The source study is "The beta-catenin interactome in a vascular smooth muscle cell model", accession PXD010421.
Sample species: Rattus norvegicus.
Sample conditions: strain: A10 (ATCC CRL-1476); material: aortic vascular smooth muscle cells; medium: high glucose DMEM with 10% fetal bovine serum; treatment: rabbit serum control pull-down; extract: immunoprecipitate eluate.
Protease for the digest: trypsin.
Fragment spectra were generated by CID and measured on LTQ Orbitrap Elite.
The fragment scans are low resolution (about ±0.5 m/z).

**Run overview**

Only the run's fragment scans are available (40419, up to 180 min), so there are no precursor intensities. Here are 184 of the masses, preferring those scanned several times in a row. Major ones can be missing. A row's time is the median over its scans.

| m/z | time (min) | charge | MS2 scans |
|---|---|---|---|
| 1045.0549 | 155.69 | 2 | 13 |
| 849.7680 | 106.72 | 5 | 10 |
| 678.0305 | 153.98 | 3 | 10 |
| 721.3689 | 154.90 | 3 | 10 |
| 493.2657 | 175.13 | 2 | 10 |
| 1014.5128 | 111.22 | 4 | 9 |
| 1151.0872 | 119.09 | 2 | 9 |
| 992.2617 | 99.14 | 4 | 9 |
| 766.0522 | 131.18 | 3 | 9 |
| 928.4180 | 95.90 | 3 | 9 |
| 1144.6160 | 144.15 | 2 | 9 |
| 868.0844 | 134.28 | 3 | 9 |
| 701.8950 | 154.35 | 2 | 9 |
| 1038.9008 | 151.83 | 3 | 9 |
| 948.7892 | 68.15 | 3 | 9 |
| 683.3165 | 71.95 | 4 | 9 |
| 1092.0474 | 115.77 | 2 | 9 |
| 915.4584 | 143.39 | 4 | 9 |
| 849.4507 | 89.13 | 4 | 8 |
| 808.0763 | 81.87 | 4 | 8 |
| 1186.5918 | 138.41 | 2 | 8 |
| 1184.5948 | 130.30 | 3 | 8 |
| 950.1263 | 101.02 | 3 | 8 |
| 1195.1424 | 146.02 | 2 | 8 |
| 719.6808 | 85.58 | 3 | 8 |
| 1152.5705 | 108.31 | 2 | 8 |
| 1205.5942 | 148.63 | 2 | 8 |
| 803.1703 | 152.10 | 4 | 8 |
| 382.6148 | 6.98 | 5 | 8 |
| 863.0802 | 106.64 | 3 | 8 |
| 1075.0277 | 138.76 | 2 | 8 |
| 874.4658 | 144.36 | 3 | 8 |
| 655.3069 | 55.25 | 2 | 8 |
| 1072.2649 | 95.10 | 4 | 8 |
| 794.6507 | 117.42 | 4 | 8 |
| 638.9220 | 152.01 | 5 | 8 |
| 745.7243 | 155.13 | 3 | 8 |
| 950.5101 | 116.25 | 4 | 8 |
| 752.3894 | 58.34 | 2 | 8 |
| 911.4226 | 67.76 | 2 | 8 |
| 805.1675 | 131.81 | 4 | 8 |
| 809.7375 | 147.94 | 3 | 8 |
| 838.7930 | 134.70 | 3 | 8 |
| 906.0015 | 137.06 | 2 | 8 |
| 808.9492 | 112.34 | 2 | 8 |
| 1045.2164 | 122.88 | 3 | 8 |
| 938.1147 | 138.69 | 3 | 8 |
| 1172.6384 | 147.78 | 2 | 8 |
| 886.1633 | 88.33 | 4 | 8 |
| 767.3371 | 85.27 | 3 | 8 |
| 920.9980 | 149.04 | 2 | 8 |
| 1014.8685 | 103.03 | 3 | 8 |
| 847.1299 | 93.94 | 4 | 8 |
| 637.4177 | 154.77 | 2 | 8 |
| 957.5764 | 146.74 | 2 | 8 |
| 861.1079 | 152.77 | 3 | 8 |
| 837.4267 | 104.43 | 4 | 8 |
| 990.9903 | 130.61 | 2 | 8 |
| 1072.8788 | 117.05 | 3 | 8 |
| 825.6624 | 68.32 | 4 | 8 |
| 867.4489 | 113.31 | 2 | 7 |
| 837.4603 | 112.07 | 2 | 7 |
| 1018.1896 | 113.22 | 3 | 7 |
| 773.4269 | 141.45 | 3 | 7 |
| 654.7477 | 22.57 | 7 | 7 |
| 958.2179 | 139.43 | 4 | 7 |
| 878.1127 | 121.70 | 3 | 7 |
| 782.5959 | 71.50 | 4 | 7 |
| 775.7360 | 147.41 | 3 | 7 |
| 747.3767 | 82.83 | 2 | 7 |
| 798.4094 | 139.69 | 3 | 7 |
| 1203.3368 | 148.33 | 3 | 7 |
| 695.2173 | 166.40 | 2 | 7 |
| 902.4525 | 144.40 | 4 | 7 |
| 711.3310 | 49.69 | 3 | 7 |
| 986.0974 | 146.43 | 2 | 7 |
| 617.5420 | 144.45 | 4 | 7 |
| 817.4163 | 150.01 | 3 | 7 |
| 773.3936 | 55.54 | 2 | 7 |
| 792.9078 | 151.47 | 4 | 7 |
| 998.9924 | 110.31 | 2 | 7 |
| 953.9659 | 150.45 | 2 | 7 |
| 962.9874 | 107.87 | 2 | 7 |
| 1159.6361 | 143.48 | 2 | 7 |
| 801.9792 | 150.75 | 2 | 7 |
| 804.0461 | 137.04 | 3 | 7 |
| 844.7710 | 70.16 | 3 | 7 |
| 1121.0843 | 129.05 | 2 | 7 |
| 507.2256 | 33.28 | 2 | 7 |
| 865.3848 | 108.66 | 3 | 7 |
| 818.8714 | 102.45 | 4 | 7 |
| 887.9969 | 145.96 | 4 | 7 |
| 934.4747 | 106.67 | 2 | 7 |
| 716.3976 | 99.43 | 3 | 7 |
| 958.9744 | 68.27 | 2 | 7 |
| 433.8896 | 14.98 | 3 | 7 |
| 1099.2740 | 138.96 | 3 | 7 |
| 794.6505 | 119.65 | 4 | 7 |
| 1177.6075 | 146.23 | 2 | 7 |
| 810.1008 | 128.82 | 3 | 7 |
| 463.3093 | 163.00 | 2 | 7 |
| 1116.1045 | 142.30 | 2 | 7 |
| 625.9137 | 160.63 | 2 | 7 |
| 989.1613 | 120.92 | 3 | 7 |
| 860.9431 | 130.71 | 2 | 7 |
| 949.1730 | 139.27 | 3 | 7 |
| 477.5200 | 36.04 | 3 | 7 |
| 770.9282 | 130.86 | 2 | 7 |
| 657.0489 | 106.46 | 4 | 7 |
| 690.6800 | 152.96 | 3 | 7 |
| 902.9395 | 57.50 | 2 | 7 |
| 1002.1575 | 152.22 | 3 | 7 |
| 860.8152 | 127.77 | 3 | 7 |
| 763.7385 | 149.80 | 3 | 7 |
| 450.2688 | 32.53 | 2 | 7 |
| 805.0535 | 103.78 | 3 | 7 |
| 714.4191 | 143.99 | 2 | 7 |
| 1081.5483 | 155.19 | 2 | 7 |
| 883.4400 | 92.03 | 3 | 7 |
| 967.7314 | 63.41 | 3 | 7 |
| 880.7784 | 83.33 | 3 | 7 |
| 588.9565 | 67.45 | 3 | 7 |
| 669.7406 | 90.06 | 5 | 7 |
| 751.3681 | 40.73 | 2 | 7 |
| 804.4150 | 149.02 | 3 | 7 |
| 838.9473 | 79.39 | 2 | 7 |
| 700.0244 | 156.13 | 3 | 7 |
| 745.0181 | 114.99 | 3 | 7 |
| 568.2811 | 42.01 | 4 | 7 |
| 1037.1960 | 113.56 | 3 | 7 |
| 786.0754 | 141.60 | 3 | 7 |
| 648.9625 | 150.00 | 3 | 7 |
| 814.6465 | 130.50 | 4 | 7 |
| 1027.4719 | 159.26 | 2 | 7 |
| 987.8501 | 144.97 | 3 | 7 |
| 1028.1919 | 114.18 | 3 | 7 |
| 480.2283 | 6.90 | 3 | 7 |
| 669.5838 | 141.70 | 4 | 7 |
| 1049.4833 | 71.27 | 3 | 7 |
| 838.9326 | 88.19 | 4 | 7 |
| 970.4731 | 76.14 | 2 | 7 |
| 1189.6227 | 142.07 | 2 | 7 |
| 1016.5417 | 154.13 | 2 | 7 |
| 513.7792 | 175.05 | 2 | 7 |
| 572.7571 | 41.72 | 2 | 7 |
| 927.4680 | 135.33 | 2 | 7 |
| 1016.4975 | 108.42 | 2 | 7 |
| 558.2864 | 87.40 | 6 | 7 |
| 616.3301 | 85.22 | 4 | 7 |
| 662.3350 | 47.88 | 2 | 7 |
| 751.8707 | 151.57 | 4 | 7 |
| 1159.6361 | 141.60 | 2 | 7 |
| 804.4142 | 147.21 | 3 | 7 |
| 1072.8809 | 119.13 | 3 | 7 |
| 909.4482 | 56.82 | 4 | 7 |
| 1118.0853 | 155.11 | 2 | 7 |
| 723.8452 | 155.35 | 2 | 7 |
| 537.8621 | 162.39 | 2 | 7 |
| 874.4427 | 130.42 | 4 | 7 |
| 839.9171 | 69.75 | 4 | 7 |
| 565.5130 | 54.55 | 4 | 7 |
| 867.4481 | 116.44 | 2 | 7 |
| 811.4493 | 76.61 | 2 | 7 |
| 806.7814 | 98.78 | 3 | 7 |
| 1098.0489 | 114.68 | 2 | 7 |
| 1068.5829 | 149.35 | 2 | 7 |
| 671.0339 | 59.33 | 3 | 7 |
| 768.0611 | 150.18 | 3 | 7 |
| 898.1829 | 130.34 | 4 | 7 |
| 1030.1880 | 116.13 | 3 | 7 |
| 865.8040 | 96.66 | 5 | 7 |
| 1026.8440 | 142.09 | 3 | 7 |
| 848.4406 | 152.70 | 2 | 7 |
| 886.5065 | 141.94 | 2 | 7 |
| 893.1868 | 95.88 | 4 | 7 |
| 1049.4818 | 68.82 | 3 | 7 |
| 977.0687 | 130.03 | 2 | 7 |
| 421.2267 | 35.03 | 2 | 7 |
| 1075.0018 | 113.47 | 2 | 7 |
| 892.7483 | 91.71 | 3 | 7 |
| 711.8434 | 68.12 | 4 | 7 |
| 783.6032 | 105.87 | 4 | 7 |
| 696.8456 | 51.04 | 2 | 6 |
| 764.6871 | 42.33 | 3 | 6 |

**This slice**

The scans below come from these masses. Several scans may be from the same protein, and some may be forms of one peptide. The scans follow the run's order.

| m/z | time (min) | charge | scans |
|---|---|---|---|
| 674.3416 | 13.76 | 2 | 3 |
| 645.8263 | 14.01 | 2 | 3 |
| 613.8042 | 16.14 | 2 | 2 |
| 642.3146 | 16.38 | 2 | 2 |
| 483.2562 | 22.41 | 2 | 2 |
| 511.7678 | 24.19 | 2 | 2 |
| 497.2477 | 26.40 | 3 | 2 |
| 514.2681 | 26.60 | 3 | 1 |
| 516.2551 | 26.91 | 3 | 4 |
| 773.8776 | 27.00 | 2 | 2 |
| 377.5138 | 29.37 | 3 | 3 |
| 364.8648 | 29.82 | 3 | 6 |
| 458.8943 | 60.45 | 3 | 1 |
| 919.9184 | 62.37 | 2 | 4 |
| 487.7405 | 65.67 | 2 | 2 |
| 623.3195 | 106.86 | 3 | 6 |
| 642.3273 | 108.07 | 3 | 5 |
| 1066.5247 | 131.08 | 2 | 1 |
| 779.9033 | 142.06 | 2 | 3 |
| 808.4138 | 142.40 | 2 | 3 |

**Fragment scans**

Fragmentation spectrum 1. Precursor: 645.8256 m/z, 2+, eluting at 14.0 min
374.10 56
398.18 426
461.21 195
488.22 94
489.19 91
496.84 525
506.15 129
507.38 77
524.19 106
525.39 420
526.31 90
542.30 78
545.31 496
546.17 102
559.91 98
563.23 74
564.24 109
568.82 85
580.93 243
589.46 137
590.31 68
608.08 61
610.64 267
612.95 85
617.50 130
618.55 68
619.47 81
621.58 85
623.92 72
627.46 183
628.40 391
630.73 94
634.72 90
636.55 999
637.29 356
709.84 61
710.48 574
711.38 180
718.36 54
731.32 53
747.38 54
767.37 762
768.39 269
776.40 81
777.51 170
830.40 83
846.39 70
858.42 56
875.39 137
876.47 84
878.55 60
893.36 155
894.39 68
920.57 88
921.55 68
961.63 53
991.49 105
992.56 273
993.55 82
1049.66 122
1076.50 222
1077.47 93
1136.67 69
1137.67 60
Candidate peptides: {"GPSGPQGPSGAPGPK": "99%"}
Source protein: Collagen alpha-1(I) chain (Col1a1, P02454)
Labelled peaks:
| m/z | ion |
|---|---|
| 398.18 | y4 |
| 496.84 | y11^2 |
| 506.15 | b6-18 |
| 524.19 | b6 |
| 525.39 | y12^2 |
| 563.23 | b7-18 |
| 564.24 | b7-17 |
| 568.82 | y13^2 |
| 617.50 | y14^2 |
| 636.55 | precursor-18^2 |
| 710.48 | y8 |
| 711.38 | y8 iso1 |
| 747.38 | b9-18 |
| 767.37 | y9 |
| 768.39 | y9 iso1 |
| 875.39 | b11-18 |
| 876.47 | b11-18 iso1 |
| 878.55 | y10-17 |
| 893.36 | b11 |
| 894.39 | b11 iso1 |
| 992.56 | y11 |
| 993.55 | y11 iso1 |
| 1049.66 | y12 |
| 1136.67 | y13 |
| 1137.67 | y13 iso1 |

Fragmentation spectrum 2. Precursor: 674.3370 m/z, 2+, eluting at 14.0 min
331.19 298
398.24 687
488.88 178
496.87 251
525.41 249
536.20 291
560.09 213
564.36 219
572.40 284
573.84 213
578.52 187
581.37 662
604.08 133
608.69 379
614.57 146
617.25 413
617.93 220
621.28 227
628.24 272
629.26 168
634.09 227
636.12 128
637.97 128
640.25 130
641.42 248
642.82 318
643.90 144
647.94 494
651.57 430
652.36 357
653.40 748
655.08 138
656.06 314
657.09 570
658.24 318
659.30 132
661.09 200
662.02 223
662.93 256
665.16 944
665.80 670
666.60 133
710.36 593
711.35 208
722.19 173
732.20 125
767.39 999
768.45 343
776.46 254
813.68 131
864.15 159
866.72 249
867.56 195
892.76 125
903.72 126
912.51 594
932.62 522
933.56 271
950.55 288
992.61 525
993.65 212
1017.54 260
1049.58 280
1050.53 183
Candidate peptides: {"[Carbamidomethyl]-GPSGPQGPSGAPGPK": "35%", "something else": "65%"}
Source protein: Collagen alpha-1(I) chain (Col1a1, P02454), if the peptide is right
Labelled peaks:
| m/z | ion |
|---|---|
| 398.24 | y4 |
| 496.87 | y11^2 |
| 525.41 | y12^2 |
| 564.36 | b6-17 |
| 581.37 | b6 |
| 617.25 | y14^2 |
| 621.28 | b7-17 |
| 665.16 | precursor-18^2 |
| 710.36 | y8 |
| 711.35 | y8 iso1 |
| 767.39 | y9 |
| 768.45 | y9 iso1 |
| 950.55 | b11 |
| 992.61 | y11 |
| 993.65 | y11 iso1 |
| 1049.58 | y12 |
| 1050.53 | y12 iso1 |

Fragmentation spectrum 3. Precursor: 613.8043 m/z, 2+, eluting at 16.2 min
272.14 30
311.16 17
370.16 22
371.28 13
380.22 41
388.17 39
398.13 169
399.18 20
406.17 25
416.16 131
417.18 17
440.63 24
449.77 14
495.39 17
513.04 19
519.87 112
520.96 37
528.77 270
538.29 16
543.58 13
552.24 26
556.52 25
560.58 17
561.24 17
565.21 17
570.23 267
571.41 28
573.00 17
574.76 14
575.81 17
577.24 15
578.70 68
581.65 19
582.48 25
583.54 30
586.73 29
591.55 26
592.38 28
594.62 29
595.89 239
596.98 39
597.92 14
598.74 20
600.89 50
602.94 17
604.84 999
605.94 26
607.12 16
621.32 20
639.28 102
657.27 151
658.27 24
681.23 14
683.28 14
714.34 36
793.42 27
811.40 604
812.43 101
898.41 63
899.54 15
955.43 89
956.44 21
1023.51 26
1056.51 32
Candidate peptides: {"GLTGSPGSPGPDGK": "99%"}
Source protein: Collagen alpha-1(I) chain (Col1a1, P02454)
Labelled peaks:
| m/z | ion |
|---|---|
| 272.14 | b3 |
| 388.17 | a5 |
| 398.13 | b5-18 or y4-18 |
| 406.17 | y9^2 |
| 416.16 | y4 or b5 |
| 519.87 | y12-18^2 |
| 528.77 | y12^2 |
| 570.23 | y6 or b7 |
| 604.84 | precursor-18^2 |
| 639.28 | b8-18 or y7-18 |
| 657.27 | y7 or b8 |
| 714.34 | y8 |
| 811.40 | y9 |
| 812.43 | y9 iso1 |
| 898.41 | y10 |
| 899.54 | y10 iso1 |
| 955.43 | y11 |
| 956.44 | y11 iso1 |
| 1023.51 | b12 |
| 1056.51 | y12 |

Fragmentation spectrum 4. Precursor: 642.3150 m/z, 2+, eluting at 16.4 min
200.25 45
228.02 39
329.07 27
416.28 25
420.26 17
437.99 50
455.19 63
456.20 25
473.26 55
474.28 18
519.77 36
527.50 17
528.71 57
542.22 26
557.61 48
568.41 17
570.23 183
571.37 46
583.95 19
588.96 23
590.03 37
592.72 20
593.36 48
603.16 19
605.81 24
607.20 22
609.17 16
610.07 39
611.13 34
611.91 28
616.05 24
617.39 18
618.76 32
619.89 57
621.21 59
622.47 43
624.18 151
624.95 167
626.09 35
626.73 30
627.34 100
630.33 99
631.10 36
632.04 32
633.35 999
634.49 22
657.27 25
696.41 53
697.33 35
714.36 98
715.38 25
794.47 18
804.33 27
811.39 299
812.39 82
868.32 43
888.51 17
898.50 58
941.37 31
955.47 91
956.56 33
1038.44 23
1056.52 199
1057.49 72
Compared with scan 3, this peptide measures about 57.02 Da heavier. Recurring here: that scan's y10, y11 and y12.
Candidate peptides: {"[Carbamidomethyl]-GLTGSPGSPGPDGK": "70%", "something else": "30%"}
Source protein: Collagen alpha-1(I) chain (Col1a1, P02454), if the peptide is right
Labelled peaks:
| m/z | ion |
|---|---|
| 200.25 | a2 |
| 416.28 | y4 |
| 542.22 | a6 |
| 570.23 | y6 or b6 |
| 627.34 | b7 |
| 633.35 | precursor-18^2 |
| 657.27 | y7 |
| 714.36 | y8 or b8 |
| 811.39 | y9 or b9 |
| 898.50 | y10 |
| 955.47 | y11 |
| 956.56 | y11 iso1 |
| 1038.44 | y12-18 |
| 1056.52 | y12 |
| 1057.49 | y12 iso1 |

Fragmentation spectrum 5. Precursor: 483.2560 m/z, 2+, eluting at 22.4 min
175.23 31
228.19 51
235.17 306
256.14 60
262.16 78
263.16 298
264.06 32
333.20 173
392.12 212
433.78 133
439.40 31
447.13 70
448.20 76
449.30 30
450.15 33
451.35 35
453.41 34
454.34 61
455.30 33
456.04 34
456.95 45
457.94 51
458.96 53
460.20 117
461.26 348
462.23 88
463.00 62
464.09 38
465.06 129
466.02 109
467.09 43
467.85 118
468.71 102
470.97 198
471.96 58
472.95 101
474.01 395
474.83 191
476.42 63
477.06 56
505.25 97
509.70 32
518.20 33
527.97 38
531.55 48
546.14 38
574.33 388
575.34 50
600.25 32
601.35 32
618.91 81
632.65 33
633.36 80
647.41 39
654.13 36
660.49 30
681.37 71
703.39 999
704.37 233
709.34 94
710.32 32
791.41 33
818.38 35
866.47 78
Candidate peptides: {"VYELQASR": "99%"}
Source protein: Eukaryotic translation initiation factor 3 subunit L (Eif3l, A0A8I5ZLD0)
Labelled peaks:
| m/z | ion |
|---|---|
| 175.23 | y1 |
| 235.17 | a2 |
| 262.16 | y2 |
| 263.16 | b2 |
| 333.20 | y3 |
| 392.12 | b3 |
| 433.78 | y7^2 |
| 461.26 | y4 |
| 462.23 | y4 iso1 |
| 474.01 | precursor-18^2 |
| 505.25 | b4 |
| 574.33 | y5 |
| 575.34 | y5 iso1 |
| 633.36 | b5 |
| 703.39 | y6 |
| 791.41 | b7 |
| 866.47 | y7 |

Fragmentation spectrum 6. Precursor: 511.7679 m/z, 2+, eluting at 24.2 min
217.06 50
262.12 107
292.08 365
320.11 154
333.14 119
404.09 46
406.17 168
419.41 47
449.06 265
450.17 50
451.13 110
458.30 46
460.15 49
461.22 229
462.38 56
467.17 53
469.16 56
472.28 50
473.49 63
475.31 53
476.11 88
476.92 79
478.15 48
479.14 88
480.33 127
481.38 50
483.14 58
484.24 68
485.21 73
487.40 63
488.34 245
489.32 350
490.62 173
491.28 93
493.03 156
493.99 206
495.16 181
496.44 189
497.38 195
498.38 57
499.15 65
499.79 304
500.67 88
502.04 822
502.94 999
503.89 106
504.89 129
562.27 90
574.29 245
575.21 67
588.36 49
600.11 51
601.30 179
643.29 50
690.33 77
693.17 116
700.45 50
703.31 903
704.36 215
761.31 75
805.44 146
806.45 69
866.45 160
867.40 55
Against scan 5, this peptide measures about 57.02 Da heavier. Shared peaks include that scan's y2, y3, y4, y5, y6 and y7. Moved by the same mass: that scan's b2 to 320.11, b3 to 449.06, b4 to 562.27, b5 to 690.33.
Candidate peptides: {"[Carbamidomethyl]-VYELQASR": "70%", "something else": "30%"}
Source protein: Eukaryotic translation initiation factor 3 subunit L (Eif3l, A0A8I5ZLD0), if the peptide is right
Labelled peaks:
| m/z | ion |
|---|---|
| 262.12 | y2 |
| 292.08 | a2 |
| 320.11 | b2 |
| 333.14 | y3 |
| 449.06 | b3 |
| 450.17 | b3 iso1 |
| 461.22 | y4 |
| 462.38 | y4 iso1 |
| 502.94 | precursor-18^2 |
| 562.27 | b4 |
| 574.29 | y5 |
| 575.21 | y5 iso1 |
| 690.33 | b5 |
| 703.31 | y6 |
| 704.36 | y6 iso1 |
| 761.31 | b6 |
| 866.45 | y7 |
| 867.40 | y7 iso1 |

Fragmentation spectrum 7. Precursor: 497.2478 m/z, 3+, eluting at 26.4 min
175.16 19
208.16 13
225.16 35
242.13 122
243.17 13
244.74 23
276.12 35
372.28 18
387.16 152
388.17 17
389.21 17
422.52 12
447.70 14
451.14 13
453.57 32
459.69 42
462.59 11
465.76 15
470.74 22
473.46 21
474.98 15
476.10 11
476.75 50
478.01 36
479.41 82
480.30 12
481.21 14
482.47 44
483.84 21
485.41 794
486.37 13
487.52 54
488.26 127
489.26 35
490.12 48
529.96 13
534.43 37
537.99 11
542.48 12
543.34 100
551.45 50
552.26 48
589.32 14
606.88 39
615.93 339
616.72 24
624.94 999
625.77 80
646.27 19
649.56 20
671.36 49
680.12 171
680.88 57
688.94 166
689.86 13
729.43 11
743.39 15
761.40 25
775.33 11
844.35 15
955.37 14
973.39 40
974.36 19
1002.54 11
Candidate peptides: {"IQFKPDDGTTPDR": "99%"}
Source protein: Far upstream element-binding protein 1 (Fubp1, Q32PX7)
Labelled peaks:
| m/z | ion |
|---|---|
| 225.16 | b2-17 |
| 242.13 | b2 |
| 244.74 | y4^2 |
| 387.16 | y3 |
| 388.17 | y3 iso1 |
| 459.69 | y12^3 |
| 487.52 | y9^2 |
| 488.26 | y4 |
| 489.26 | y4 iso1 |
| 543.34 | b10-18^2 |
| 551.45 | y10^2 |
| 615.93 | y11-18^2 |
| 624.94 | y11^2 |
| 680.12 | y12-18^2 or y12-17^2 |
| 688.94 | y12^2 |
| 761.40 | y7 |
| 973.39 | y9 |
| 974.36 | y9 iso1 |

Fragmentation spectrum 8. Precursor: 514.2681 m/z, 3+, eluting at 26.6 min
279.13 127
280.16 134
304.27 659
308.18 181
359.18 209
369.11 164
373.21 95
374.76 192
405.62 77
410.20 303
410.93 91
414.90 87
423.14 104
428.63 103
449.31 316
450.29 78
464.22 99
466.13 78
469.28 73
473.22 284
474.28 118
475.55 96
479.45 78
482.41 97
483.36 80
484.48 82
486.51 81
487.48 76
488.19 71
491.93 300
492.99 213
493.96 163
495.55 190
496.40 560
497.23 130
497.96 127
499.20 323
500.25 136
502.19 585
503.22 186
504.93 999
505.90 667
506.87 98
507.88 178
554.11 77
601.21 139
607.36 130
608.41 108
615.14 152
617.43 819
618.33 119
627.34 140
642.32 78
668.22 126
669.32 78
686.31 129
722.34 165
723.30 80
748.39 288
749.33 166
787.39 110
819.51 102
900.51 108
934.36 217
Candidate peptides: unidentified

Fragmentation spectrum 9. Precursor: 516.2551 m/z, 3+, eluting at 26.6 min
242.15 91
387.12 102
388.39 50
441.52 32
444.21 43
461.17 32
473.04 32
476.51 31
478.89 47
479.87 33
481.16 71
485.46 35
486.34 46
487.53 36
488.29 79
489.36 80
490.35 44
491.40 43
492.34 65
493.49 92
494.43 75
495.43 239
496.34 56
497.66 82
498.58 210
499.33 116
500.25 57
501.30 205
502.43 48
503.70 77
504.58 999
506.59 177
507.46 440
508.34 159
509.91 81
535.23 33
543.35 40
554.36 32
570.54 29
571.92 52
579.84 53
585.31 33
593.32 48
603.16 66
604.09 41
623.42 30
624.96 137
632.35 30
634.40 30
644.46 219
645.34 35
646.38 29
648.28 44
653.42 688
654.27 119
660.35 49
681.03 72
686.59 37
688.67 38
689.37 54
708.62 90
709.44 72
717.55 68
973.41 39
Candidate peptides: no confident match

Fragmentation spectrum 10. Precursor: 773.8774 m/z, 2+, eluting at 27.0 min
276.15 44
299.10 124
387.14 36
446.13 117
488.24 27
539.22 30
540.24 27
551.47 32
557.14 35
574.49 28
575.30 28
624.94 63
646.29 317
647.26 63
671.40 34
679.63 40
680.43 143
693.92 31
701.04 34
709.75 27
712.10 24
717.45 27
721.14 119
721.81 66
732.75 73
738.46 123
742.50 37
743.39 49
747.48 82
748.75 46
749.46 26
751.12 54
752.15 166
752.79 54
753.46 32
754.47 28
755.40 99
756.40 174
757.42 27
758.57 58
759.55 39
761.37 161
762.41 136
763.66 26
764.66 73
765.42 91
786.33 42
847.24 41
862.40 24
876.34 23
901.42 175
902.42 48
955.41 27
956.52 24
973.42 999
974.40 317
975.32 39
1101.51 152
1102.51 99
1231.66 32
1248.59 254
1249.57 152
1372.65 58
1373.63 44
Candidate peptides: {"[Carbamidomethyl]-IQFKPDDGTTPDR": "50%", "something else": "50%"}
Source protein: Far upstream element-binding protein 1 (Fubp1, Q32PX7), if the peptide is right
Labelled peaks:
| m/z | ion |
|---|---|
| 299.10 | b2 |
| 387.14 | y3 |
| 446.13 | b3 |
| 488.24 | y4 |
| 624.94 | y11^2 |
| 646.29 | y6 |
| 647.26 | y6 iso1 |
| 671.40 | b5 |
| 743.39 | y7-18 |
| 761.37 | y7 |
| 786.33 | b6 |
| 876.34 | y8 |
| 901.42 | b7 |
| 902.42 | b7 iso1 |
| 955.41 | y9-18 |
| 973.42 | y9 |
| 974.40 | y9 iso1 |
| 1101.51 | y10 |
| 1102.51 | y10 iso1 |
| 1248.59 | y11 |
| 1249.57 | y11 iso1 |
| 1372.65 | b12 |
| 1373.63 | b12 iso1 |

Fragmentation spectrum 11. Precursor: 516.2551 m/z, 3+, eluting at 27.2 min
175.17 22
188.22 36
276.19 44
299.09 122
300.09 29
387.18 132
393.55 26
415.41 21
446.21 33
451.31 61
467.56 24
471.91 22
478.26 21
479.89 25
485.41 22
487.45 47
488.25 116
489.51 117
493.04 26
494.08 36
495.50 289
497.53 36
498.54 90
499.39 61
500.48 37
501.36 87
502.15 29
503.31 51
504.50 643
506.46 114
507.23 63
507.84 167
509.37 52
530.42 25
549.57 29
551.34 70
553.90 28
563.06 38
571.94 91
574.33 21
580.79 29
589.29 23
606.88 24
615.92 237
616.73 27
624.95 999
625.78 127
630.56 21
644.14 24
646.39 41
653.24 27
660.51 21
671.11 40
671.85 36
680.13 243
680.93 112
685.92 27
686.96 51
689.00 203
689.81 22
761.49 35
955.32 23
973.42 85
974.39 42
Compared with scan 7, the neutral mass is about 57.02 Da heavier. The peaks in common include that scan's y3, y4, y9, y9^2, y10^2, y11^2 and y12^2. Moved by the same mass: that scan's b2 to 299.09.
Candidate peptides: {"[Carbamidomethyl]-IQFKPDDGTTPDR": "80%", "something else": "20%"}
Source protein: Far upstream element-binding protein 1 (Fubp1, Q32PX7), if the peptide is right
Labelled peaks:
| m/z | ion |
|---|---|
| 175.17 | y1 |
| 299.09 | b2 |
| 387.18 | y3 |
| 446.21 | b3 |
| 451.31 | b7^2 |
| 479.89 | b8^2 |
| 487.45 | y9^2 |
| 488.25 | y4 |
| 530.42 | b9^2 |
| 551.34 | y10^2 |
| 571.94 | b10-18^2 |
| 574.33 | b4 |
| 580.79 | b10^2 |
| 589.29 | y5 |
| 615.92 | y11-18^2 |
| 624.95 | y11^2 |
| 646.39 | y6 |
| 680.13 | y12-18^2 or y12-17^2 |
| 686.96 | b12^2 |
| 689.00 | y12^2 |
| 973.42 | y9 |
| 974.39 | y9 iso1 |

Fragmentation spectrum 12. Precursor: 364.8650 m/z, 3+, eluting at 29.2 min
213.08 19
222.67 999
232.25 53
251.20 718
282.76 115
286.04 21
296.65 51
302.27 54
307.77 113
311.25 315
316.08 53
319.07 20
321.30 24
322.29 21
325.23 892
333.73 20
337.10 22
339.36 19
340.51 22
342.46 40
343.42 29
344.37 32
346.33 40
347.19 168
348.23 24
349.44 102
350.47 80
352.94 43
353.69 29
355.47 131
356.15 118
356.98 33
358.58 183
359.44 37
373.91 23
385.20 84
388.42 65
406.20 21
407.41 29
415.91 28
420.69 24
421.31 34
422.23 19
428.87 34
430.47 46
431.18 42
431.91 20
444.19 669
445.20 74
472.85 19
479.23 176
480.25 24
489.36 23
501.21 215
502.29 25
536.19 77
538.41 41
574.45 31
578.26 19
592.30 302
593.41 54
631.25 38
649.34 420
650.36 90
Candidate peptides: {"VHIEIGPDGR": "99%"}
Source protein: Heterogeneous nuclear ribonucleoprotein F (Hnrnpf, Q794E4) (or a close relative)
Labelled peaks:
| m/z | ion |
|---|---|
| 222.67 | y4^2 |
| 251.20 | y5^2 |
| 307.77 | y6^2 |
| 325.23 | b6^2 |
| 347.19 | y3 |
| 444.19 | y4 |
| 445.20 | y4 iso1 |
| 479.23 | b4 |
| 480.25 | b4 iso1 |
| 501.21 | y5 |
| 502.29 | y5 iso1 |
| 592.30 | b5 |
| 593.41 | b5 iso1 |
| 649.34 | b6 |
| 650.36 | b6 iso1 |

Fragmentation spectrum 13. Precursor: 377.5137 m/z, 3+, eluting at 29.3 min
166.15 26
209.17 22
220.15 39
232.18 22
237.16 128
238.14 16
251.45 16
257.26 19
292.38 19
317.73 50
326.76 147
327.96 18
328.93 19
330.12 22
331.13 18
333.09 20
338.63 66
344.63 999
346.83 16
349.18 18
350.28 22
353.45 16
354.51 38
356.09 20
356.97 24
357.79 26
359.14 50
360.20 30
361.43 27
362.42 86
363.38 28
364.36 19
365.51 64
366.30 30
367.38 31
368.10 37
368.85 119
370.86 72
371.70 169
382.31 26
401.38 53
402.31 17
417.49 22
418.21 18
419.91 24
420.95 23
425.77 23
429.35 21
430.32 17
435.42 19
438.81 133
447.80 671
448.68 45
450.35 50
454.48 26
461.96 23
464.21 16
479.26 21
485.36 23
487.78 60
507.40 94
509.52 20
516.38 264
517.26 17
Candidate peptides: {"VHIEIGPDGR and a calcium ion in place of two protons (+37.947 Da), position not fixed by the fragments": "90%"}
Source protein: Heterogeneous nuclear ribonucleoprotein F (Hnrnpf, Q794E4) (or a close relative)
Labelled peaks:
| m/z | ion |
|---|---|
| 232.18 | y2 |
| 237.16 | b2 |
| 344.63 | b6^2 or y9^3 |
| 350.28 | b3 |
| 371.70 | precursor-18^3 |
| 438.81 | y8-18^2 |
| 447.80 | y8^2 |
| 507.40 | y9-18^2 |
| 516.38 | y9^2 |

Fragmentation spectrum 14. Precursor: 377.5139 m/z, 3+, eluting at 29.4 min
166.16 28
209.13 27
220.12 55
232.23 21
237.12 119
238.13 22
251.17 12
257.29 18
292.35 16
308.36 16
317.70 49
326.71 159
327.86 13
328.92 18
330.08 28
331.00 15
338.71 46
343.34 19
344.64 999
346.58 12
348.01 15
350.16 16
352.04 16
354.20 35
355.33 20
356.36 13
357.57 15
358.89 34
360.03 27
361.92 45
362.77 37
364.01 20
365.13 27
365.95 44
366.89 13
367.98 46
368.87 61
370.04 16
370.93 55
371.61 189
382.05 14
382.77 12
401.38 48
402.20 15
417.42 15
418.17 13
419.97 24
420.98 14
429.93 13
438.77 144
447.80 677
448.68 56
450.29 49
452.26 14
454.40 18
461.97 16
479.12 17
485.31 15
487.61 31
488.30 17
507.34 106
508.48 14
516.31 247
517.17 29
The same precursor as scan 13 and at about the same time. The peaks in common include that scan's b2, y2, y8^2 and y9^2.
Candidate peptides: {"VHIEIGPDGR plus a calcium ion in place of two protons (+37.947 Da), site not determined": "90%"}
Source protein: Heterogeneous nuclear ribonucleoprotein F (Hnrnpf, Q794E4) (or a close relative)
Labelled peaks:
| m/z | ion |
|---|---|
| 209.13 | a2 |
| 232.23 | y2 |
| 237.12 | b2 |
| 344.64 | b6^2 or y9^3 |
| 371.61 | precursor-18^3 |
| 438.77 | y8-18^2 |
| 447.80 | y8^2 |
| 507.34 | y9-18^2 |
| 516.31 | y9^2 |

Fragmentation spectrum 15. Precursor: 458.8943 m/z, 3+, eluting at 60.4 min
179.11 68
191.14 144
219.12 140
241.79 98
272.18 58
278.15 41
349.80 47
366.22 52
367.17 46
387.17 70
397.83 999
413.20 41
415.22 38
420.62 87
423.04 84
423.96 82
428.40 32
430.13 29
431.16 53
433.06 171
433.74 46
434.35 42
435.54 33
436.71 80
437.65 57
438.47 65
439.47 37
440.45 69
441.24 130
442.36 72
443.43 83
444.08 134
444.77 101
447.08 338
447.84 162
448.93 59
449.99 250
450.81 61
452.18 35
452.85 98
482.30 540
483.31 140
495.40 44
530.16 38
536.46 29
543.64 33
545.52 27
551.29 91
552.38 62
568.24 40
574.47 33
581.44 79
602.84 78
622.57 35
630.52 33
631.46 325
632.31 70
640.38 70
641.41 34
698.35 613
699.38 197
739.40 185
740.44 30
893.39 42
Candidate peptides: {"IGGNEGIDVPIPR with a calcium ion in place of two protons (+37.947 Da); the site is not settled": "90%"}
Source protein: Far upstream element-binding protein 1 (Fubp1, Q32PX7)
Labelled peaks:
| m/z | ion |
|---|---|
| 241.79 | y4^2 |
| 272.18 | y2 |
| 397.83 | b8^2 |
| 447.08 | b9^2 |
| 452.85 | y8^2 |
| 482.30 | y4 |
| 483.31 | y4 iso1 |
| 574.47 | y10^2 |
| 581.44 | y5 |
| 602.84 | y11^2 |
| 631.46 | y12^2 |
| 893.39 | b9 |

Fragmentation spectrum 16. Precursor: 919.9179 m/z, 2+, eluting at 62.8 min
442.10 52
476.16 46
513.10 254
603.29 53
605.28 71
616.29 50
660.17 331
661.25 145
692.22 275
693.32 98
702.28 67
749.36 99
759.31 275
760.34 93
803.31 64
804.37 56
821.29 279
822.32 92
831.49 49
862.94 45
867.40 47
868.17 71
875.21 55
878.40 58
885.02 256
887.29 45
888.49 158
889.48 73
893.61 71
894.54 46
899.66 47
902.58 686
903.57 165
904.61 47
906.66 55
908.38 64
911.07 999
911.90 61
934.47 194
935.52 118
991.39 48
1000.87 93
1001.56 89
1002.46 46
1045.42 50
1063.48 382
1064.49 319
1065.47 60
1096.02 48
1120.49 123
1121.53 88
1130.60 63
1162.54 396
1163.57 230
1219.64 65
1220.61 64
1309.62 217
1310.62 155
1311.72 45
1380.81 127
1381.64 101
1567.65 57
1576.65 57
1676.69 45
Candidate peptides: {"QSGE[Carbamidomethyl]AFVELESEDDVK": "50%", "[Carbamidomethyl]-QSGEAFVELESEDDVK": "20%", "something else": "30%"}
These differ only in where the modification sits.
Source protein: Heterogeneous nuclear ribonucleoprotein F (Hnrnpf, Q794E4), if the peptide is right
Labelled peaks for the first candidate:
| m/z | ion |
|---|---|
| 442.10 | b4-17 |
| 476.16 | y4 |
| 513.10 | b5-17 |
| 605.28 | y5 |
| 660.17 | b6-17 |
| 661.25 | b6-17 iso1 |
| 692.22 | y6 |
| 693.32 | y6 iso1 |
| 759.31 | b7-17 |
| 760.34 | b7-17 iso1 |
| 803.31 | y7-18 |
| 821.29 | y7 |
| 822.32 | y7 iso1 |
| 911.07 | precursor-18^2 |
| 934.47 | y8 |
| 935.52 | y8 iso1 |
| 1001.56 | b9-17 |
| 1002.46 | b9-17 iso1 |
| 1045.42 | y9-18 |
| 1063.48 | y9 |
| 1064.49 | y9 iso1 |
| 1130.60 | b10-17 |
| 1162.54 | y10 |
| 1163.57 | y10 iso1 |
| 1309.62 | y11 |
| 1310.62 | y11 iso1 |
| 1380.81 | y12 |
| 1381.64 | y12 iso1 |
| 1576.65 | b14-17 |

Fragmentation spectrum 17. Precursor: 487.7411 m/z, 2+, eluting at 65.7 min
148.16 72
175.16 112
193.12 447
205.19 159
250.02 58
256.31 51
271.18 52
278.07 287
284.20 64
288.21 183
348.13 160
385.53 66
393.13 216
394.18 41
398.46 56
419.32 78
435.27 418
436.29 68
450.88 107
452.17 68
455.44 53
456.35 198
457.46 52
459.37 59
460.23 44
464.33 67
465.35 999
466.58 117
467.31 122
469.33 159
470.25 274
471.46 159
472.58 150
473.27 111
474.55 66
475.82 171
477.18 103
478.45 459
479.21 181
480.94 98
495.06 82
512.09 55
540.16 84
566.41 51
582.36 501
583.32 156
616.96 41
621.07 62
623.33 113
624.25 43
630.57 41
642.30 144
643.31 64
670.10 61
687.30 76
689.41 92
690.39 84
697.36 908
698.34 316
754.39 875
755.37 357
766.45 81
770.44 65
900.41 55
Candidate peptides: {"[Carbamidomethyl]-YGDFFIR": "85%", "something else": "15%"}
Source protein: Eukaryotic translation initiation factor 3 subunit L (Eif3l, A0A8I5ZLD0)
Labelled peaks:
| m/z | ion |
|---|---|
| 175.16 | y1 |
| 193.12 | a1 |
| 250.02 | a2 |
| 271.18 | y2-17 |
| 278.07 | b2 |
| 288.21 | y2 |
| 393.13 | b3 |
| 394.18 | b3 iso1 |
| 435.27 | y3 |
| 436.29 | y3 iso1 |
| 478.45 | precursor-18^2 |
| 540.16 | b4 |
| 582.36 | y4 |
| 583.32 | y4 iso1 |
| 687.30 | b5 |
| 697.36 | y5 |
| 698.34 | y5 iso1 |
| 754.39 | y6 |
| 755.37 | y6 iso1 |

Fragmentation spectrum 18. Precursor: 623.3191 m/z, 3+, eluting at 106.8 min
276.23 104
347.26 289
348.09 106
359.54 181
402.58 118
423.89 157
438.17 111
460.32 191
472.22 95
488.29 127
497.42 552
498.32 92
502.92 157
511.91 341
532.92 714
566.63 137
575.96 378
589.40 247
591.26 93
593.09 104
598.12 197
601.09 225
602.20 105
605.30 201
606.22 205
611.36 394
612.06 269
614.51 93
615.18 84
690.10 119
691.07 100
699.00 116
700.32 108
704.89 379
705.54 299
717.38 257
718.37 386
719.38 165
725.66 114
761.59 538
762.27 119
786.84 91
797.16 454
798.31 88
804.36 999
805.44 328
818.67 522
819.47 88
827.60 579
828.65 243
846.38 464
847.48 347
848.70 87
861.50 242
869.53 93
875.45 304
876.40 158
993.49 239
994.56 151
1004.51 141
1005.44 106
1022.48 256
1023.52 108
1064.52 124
Candidate peptides: {"ITGEAFVQFASQELAEK": "99%"}
Source protein: Heterogeneous nuclear ribonucleoprotein F (Hnrnpf, Q794E4)
Labelled peaks:
| m/z | ion |
|---|---|
| 276.23 | y2 |
| 347.26 | y3 |
| 423.89 | b8^2 |
| 438.17 | y8^2 |
| 460.32 | y4 |
| 472.22 | b5 |
| 488.29 | b9-18^2 |
| 497.42 | b9^2 |
| 511.91 | y9^2 |
| 532.92 | b10^2 |
| 575.96 | y10^2 |
| 589.40 | y5 |
| 591.26 | a6 |
| 699.00 | y12^2 |
| 700.32 | b7-18 or y6-17 |
| 704.89 | b13^2 |
| 717.38 | y6 |
| 718.37 | b7 |
| 719.38 | b7 iso1 |
| 761.59 | b14^2 |
| 797.16 | b15^2 |
| 804.36 | y7 |
| 805.44 | y7 iso1 |
| 827.60 | y15^2 |
| 846.38 | b8 |
| 861.50 | b16^2 |
| 875.45 | y8 |
| 876.40 | y8 iso1 |
| 993.49 | b9 |
| 994.56 | b9 iso1 |
| 1022.48 | y9 |
| 1023.52 | y9 iso1 |
| 1064.52 | b10 |

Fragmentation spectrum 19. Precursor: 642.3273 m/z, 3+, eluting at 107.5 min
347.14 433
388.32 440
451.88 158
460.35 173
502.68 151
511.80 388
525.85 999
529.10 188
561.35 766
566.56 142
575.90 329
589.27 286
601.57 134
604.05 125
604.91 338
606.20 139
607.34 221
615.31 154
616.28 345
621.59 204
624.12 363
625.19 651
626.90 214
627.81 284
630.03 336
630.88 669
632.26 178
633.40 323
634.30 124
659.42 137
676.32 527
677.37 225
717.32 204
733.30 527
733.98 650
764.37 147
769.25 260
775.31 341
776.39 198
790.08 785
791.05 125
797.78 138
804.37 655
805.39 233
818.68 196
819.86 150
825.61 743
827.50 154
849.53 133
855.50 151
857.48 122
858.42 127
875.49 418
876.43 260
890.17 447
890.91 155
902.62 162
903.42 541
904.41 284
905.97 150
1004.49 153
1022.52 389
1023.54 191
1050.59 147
Candidate peptides: {"ITGE[Carbamidomethyl]AFVQFASQELAEK": "45%", "[Carbamidomethyl]-ITGEAFVQFASQELAEK": "40%", "something else": "15%"}
These differ only in where the modification sits.
Source protein: Heterogeneous nuclear ribonucleoprotein F (Hnrnpf, Q794E4)
Labelled peaks for the first candidate:
| m/z | ion |
|---|---|
| 347.14 | y3 |
| 460.35 | y4 |
| 511.80 | y9^2 |
| 525.85 | b9^2 |
| 561.35 | b10^2 |
| 575.90 | y10^2 |
| 589.27 | y5 |
| 604.91 | b11^2 |
| 625.19 | y11^2 |
| 676.32 | b6 |
| 677.37 | b6 iso1 |
| 717.32 | y6 |
| 733.30 | b13^2 |
| 775.31 | b7 |
| 776.39 | b7 iso1 |
| 790.08 | b14^2 |
| 804.37 | y7 |
| 805.39 | y7 iso1 |
| 825.61 | b15^2 |
| 827.50 | y14^2 |
| 858.42 | y8-17 |
| 875.49 | y8 |
| 876.43 | y8 iso1 |
| 890.17 | b16^2 |
| 903.42 | b8 |
| 904.41 | b8 iso1 |
| 1004.49 | y9-18 |
| 1022.52 | y9 |
| 1023.54 | y9 iso1 |
| 1050.59 | b9 |

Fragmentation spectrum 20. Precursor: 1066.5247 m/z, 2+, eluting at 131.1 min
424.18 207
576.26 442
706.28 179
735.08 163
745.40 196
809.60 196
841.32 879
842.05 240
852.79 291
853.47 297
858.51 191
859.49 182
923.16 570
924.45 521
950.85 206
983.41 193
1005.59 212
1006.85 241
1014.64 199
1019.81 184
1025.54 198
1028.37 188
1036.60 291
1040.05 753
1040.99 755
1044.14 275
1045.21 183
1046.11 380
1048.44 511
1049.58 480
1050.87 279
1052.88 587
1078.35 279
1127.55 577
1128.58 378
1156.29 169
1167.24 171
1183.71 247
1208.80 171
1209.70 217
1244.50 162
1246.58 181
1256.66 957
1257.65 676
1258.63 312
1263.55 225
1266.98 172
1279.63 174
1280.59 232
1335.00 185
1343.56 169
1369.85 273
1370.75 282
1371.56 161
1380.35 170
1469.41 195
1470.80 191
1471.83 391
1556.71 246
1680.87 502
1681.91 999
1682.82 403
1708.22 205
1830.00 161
Candidate peptides: {"[Carbamidomethyl]-SSGYPLTIEGFAYLWSGAR": "60%", "something else": "40%"}
Source protein: Heterogeneous nuclear ribonucleoprotein U-like 1 (Hnrnpul1, D4A962), if the peptide is right
Labelled peaks:
| m/z | ion |
|---|---|
| 424.18 | a4 |
| 576.26 | y5 |
| 745.40 | b7-18 |
| 841.32 | y15^2 |
| 858.51 | b8-18 |
| 1005.59 | b9 |
| 1127.55 | y10 |
| 1128.58 | y10 iso1 |
| 1209.70 | b11 |
| 1256.66 | y11 |
| 1257.65 | y11 iso1 |
| 1280.59 | b12 |
| 1470.80 | y13 |
| 1556.71 | b14 |
| 1680.87 | y15 |
| 1830.00 | b16 |

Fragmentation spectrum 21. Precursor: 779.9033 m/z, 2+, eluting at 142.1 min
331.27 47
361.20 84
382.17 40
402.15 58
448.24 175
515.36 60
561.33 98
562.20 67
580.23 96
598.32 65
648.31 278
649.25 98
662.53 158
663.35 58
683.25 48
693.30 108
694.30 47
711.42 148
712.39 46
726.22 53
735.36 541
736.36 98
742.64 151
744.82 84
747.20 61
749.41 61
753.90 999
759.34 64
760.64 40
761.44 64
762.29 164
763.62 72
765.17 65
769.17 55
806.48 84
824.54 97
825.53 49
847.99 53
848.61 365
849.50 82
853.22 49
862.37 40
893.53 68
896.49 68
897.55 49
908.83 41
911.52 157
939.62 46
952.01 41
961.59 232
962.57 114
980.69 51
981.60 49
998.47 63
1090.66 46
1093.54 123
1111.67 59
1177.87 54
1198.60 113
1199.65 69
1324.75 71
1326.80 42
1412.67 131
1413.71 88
Candidate peptides: {"SFFSEIISSISDVK": "99%"}
Source protein: Serine/threonine-protein phosphatase 2A 55 kDa regulatory subunit B alpha isoform (Ppp2r2a, P36876) (or a close relative)
Labelled peaks:
| m/z | ion |
|---|---|
| 361.20 | y3 |
| 382.17 | b3 |
| 448.24 | y4 |
| 561.33 | y5 |
| 580.23 | b5-18 |
| 598.32 | b5 |
| 648.31 | y6 |
| 649.25 | y6 iso1 |
| 683.25 | a6 |
| 693.30 | b6-18 |
| 711.42 | b6 |
| 712.39 | b6 iso1 |
| 735.36 | y7 |
| 736.36 | y7 iso1 |
| 806.48 | b7-18 |
| 824.54 | b7 |
| 825.53 | b7 iso1 |
| 848.61 | y8 |
| 849.50 | y8 iso1 |
| 893.53 | b8-18 |
| 911.52 | b8 |
| 961.59 | y9 |
| 962.57 | y9 iso1 |
| 998.47 | b9 |
| 1090.66 | y10 |
| 1093.54 | b10-18 |
| 1111.67 | b10 |
| 1198.60 | b11 |
| 1199.65 | b11 iso1 |
| 1324.75 | y12 |
| 1412.67 | b13 |
| 1413.71 | b13 iso1 |

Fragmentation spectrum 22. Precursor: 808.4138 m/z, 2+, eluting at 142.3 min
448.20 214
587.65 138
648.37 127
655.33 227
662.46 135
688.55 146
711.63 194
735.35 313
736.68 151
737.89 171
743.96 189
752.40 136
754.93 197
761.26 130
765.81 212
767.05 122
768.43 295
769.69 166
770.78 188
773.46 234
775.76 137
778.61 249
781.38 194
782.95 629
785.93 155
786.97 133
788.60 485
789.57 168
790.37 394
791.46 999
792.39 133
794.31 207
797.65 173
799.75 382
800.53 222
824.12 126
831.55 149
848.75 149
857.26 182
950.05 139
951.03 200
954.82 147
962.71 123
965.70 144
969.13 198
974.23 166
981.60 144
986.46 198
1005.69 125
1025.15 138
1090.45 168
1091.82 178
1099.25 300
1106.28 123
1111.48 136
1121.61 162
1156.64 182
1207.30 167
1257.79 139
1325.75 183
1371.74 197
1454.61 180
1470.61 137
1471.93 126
Relative to scan 21, this peptide measures about 57.02 Da heavier. The peaks in common include scan 21's y4, y6, y7 and y10. Moved by the same mass: that scan's b5 to 655.33, b6 to 768.43.
Candidate peptides: {"[Carbamidomethyl]-SFFSEIISSISDVK": "85%", "something else": "15%"}
Source protein: Serine/threonine-protein phosphatase 2A 55 kDa regulatory subunit B alpha isoform (Ppp2r2a, P36876) (or a close relative)
Labelled peaks:
| m/z | ion |
|---|---|
| 448.20 | y4 |
| 648.37 | y6 |
| 655.33 | b5 |
| 735.35 | y7 |
| 736.68 | y13^2 |
| 768.43 | b6 |
| 799.75 | precursor-18^2 |
| 1090.45 | y10 |
| 1471.93 | y13 |

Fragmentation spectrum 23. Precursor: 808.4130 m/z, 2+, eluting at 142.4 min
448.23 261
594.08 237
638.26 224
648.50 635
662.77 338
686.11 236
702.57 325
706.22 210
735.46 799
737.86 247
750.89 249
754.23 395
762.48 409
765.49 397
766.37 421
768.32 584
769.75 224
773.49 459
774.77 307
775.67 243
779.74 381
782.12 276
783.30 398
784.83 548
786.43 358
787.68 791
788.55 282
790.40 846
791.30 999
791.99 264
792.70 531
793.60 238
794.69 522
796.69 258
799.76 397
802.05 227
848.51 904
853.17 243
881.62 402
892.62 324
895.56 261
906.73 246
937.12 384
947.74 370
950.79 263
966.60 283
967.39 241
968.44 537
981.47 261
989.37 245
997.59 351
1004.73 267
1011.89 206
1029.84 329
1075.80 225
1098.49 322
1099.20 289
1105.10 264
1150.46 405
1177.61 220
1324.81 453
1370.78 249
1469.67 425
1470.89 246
The same precursor as scan 22 and at about the same time. Recurring here: scan 22's b6, y4, y6 and y7.
Candidate peptides: {"[Carbamidomethyl]-SFFSEIISSISDVK": "70%", "something else": "30%"}
Source protein: Serine/threonine-protein phosphatase 2A 55 kDa regulatory subunit B alpha isoform (Ppp2r2a, P36876) (or a close relative), if the peptide is right
Labelled peaks:
| m/z | ion |
|---|---|
| 448.23 | y4 |
| 648.50 | y6 |
| 735.46 | y7 |
| 768.32 | b6 |
| 799.76 | precursor-18^2 |
| 848.51 | y8 |
| 881.62 | b7 |
| 968.44 | b8 |
| 1177.61 | y11 |
| 1324.81 | y12 |
| 1370.78 | b12 |
| 1469.67 | b13 |

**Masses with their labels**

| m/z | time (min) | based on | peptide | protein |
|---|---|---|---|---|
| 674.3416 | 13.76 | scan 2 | [Carbamidomethyl]-GPSGPQGPSGAPGPK (only a guess) | Col1a1, if the peptide is right |
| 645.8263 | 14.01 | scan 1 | GPSGPQGPSGAPGPK | Col1a1 |
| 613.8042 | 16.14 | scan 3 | GLTGSPGSPGPDGK | Col1a1 |
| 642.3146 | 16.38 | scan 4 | [Carbamidomethyl]-GLTGSPGSPGPDGK (uncertain) | Col1a1, if the peptide is right |
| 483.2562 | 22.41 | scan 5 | VYELQASR | Eif3l |
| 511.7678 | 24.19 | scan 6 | [Carbamidomethyl]-VYELQASR (uncertain) | Eif3l, if the peptide is right |
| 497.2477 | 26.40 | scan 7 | IQFKPDDGTTPDR | Fubp1 |
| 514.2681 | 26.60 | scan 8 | not assigned | - |
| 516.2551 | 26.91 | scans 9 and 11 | [Carbamidomethyl]-IQFKPDDGTTPDR (uncertain) | Fubp1, if the peptide is right |
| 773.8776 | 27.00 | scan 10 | [Carbamidomethyl]-IQFKPDDGTTPDR (only a guess) | Fubp1, if the peptide is right |
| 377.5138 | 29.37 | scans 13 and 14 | VHIEIGPDGR with a calcium ion in place of two protons (+37.947 Da); the site is not settled | Hnrnpf (or a close relative) |
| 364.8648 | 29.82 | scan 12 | VHIEIGPDGR | Hnrnpf (or a close relative) |
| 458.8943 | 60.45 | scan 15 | IGGNEGIDVPIPR, carrying a calcium ion in place of two protons (+37.947 Da) at an undetermined site | Fubp1 |
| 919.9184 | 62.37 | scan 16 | QSGE[Carbamidomethyl]AFVELESEDDVK (uncertain) | Hnrnpf, if the peptide is right |
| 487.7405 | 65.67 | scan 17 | [Carbamidomethyl]-YGDFFIR | Eif3l |
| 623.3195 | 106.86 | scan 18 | ITGEAFVQFASQELAEK | Hnrnpf |
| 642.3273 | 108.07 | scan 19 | ITGE[Carbamidomethyl]AFVQFASQELAEK (site uncertain) | Hnrnpf |
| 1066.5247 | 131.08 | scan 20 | [Carbamidomethyl]-SSGYPLTIEGFAYLWSGAR (uncertain) | Hnrnpul1, if the peptide is right |
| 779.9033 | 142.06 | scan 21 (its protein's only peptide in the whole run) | SFFSEIISSISDVK | Ppp2r2a (or a close relative) (rests on one peptide) |
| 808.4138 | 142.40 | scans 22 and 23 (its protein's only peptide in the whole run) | [Carbamidomethyl]-SFFSEIISSISDVK | Ppp2r2a (or a close relative) (rests on one peptide) |

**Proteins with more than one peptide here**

- Scans 1 and 3: 2 peptides of Collagen alpha-1(I) chain (Col1a1, P02454). These scans cover residues 405-419 and 528-541 of its 1453 residues. Scans 2 and 4 may belong here too.
- Scans 5 and 17: 2 peptides of Eukaryotic translation initiation factor 3 subunit L (Eif3l, A0A8I5ZLD0). These scans cover residues 128-135 and 596-602 of its 621 residues. Scan 6 may belong here too.
- Scans 7 and 15: 2 peptides of Far upstream element-binding protein 1 (Fubp1, Q32PX7). These scans cover residues 267-279 and 304-316 of its 639 residues. Scans 10 and 11 may belong here too.
- Scans 12, 13, 14, 18 and 19: 2 peptides of Heterogeneous nuclear ribonucleoprotein F (Hnrnpf, Q794E4). These scans cover residues 151-167 and 317-326 of its 415 residues. 1 of the peptides could also come from a close relative. Scan 16 may belong here too.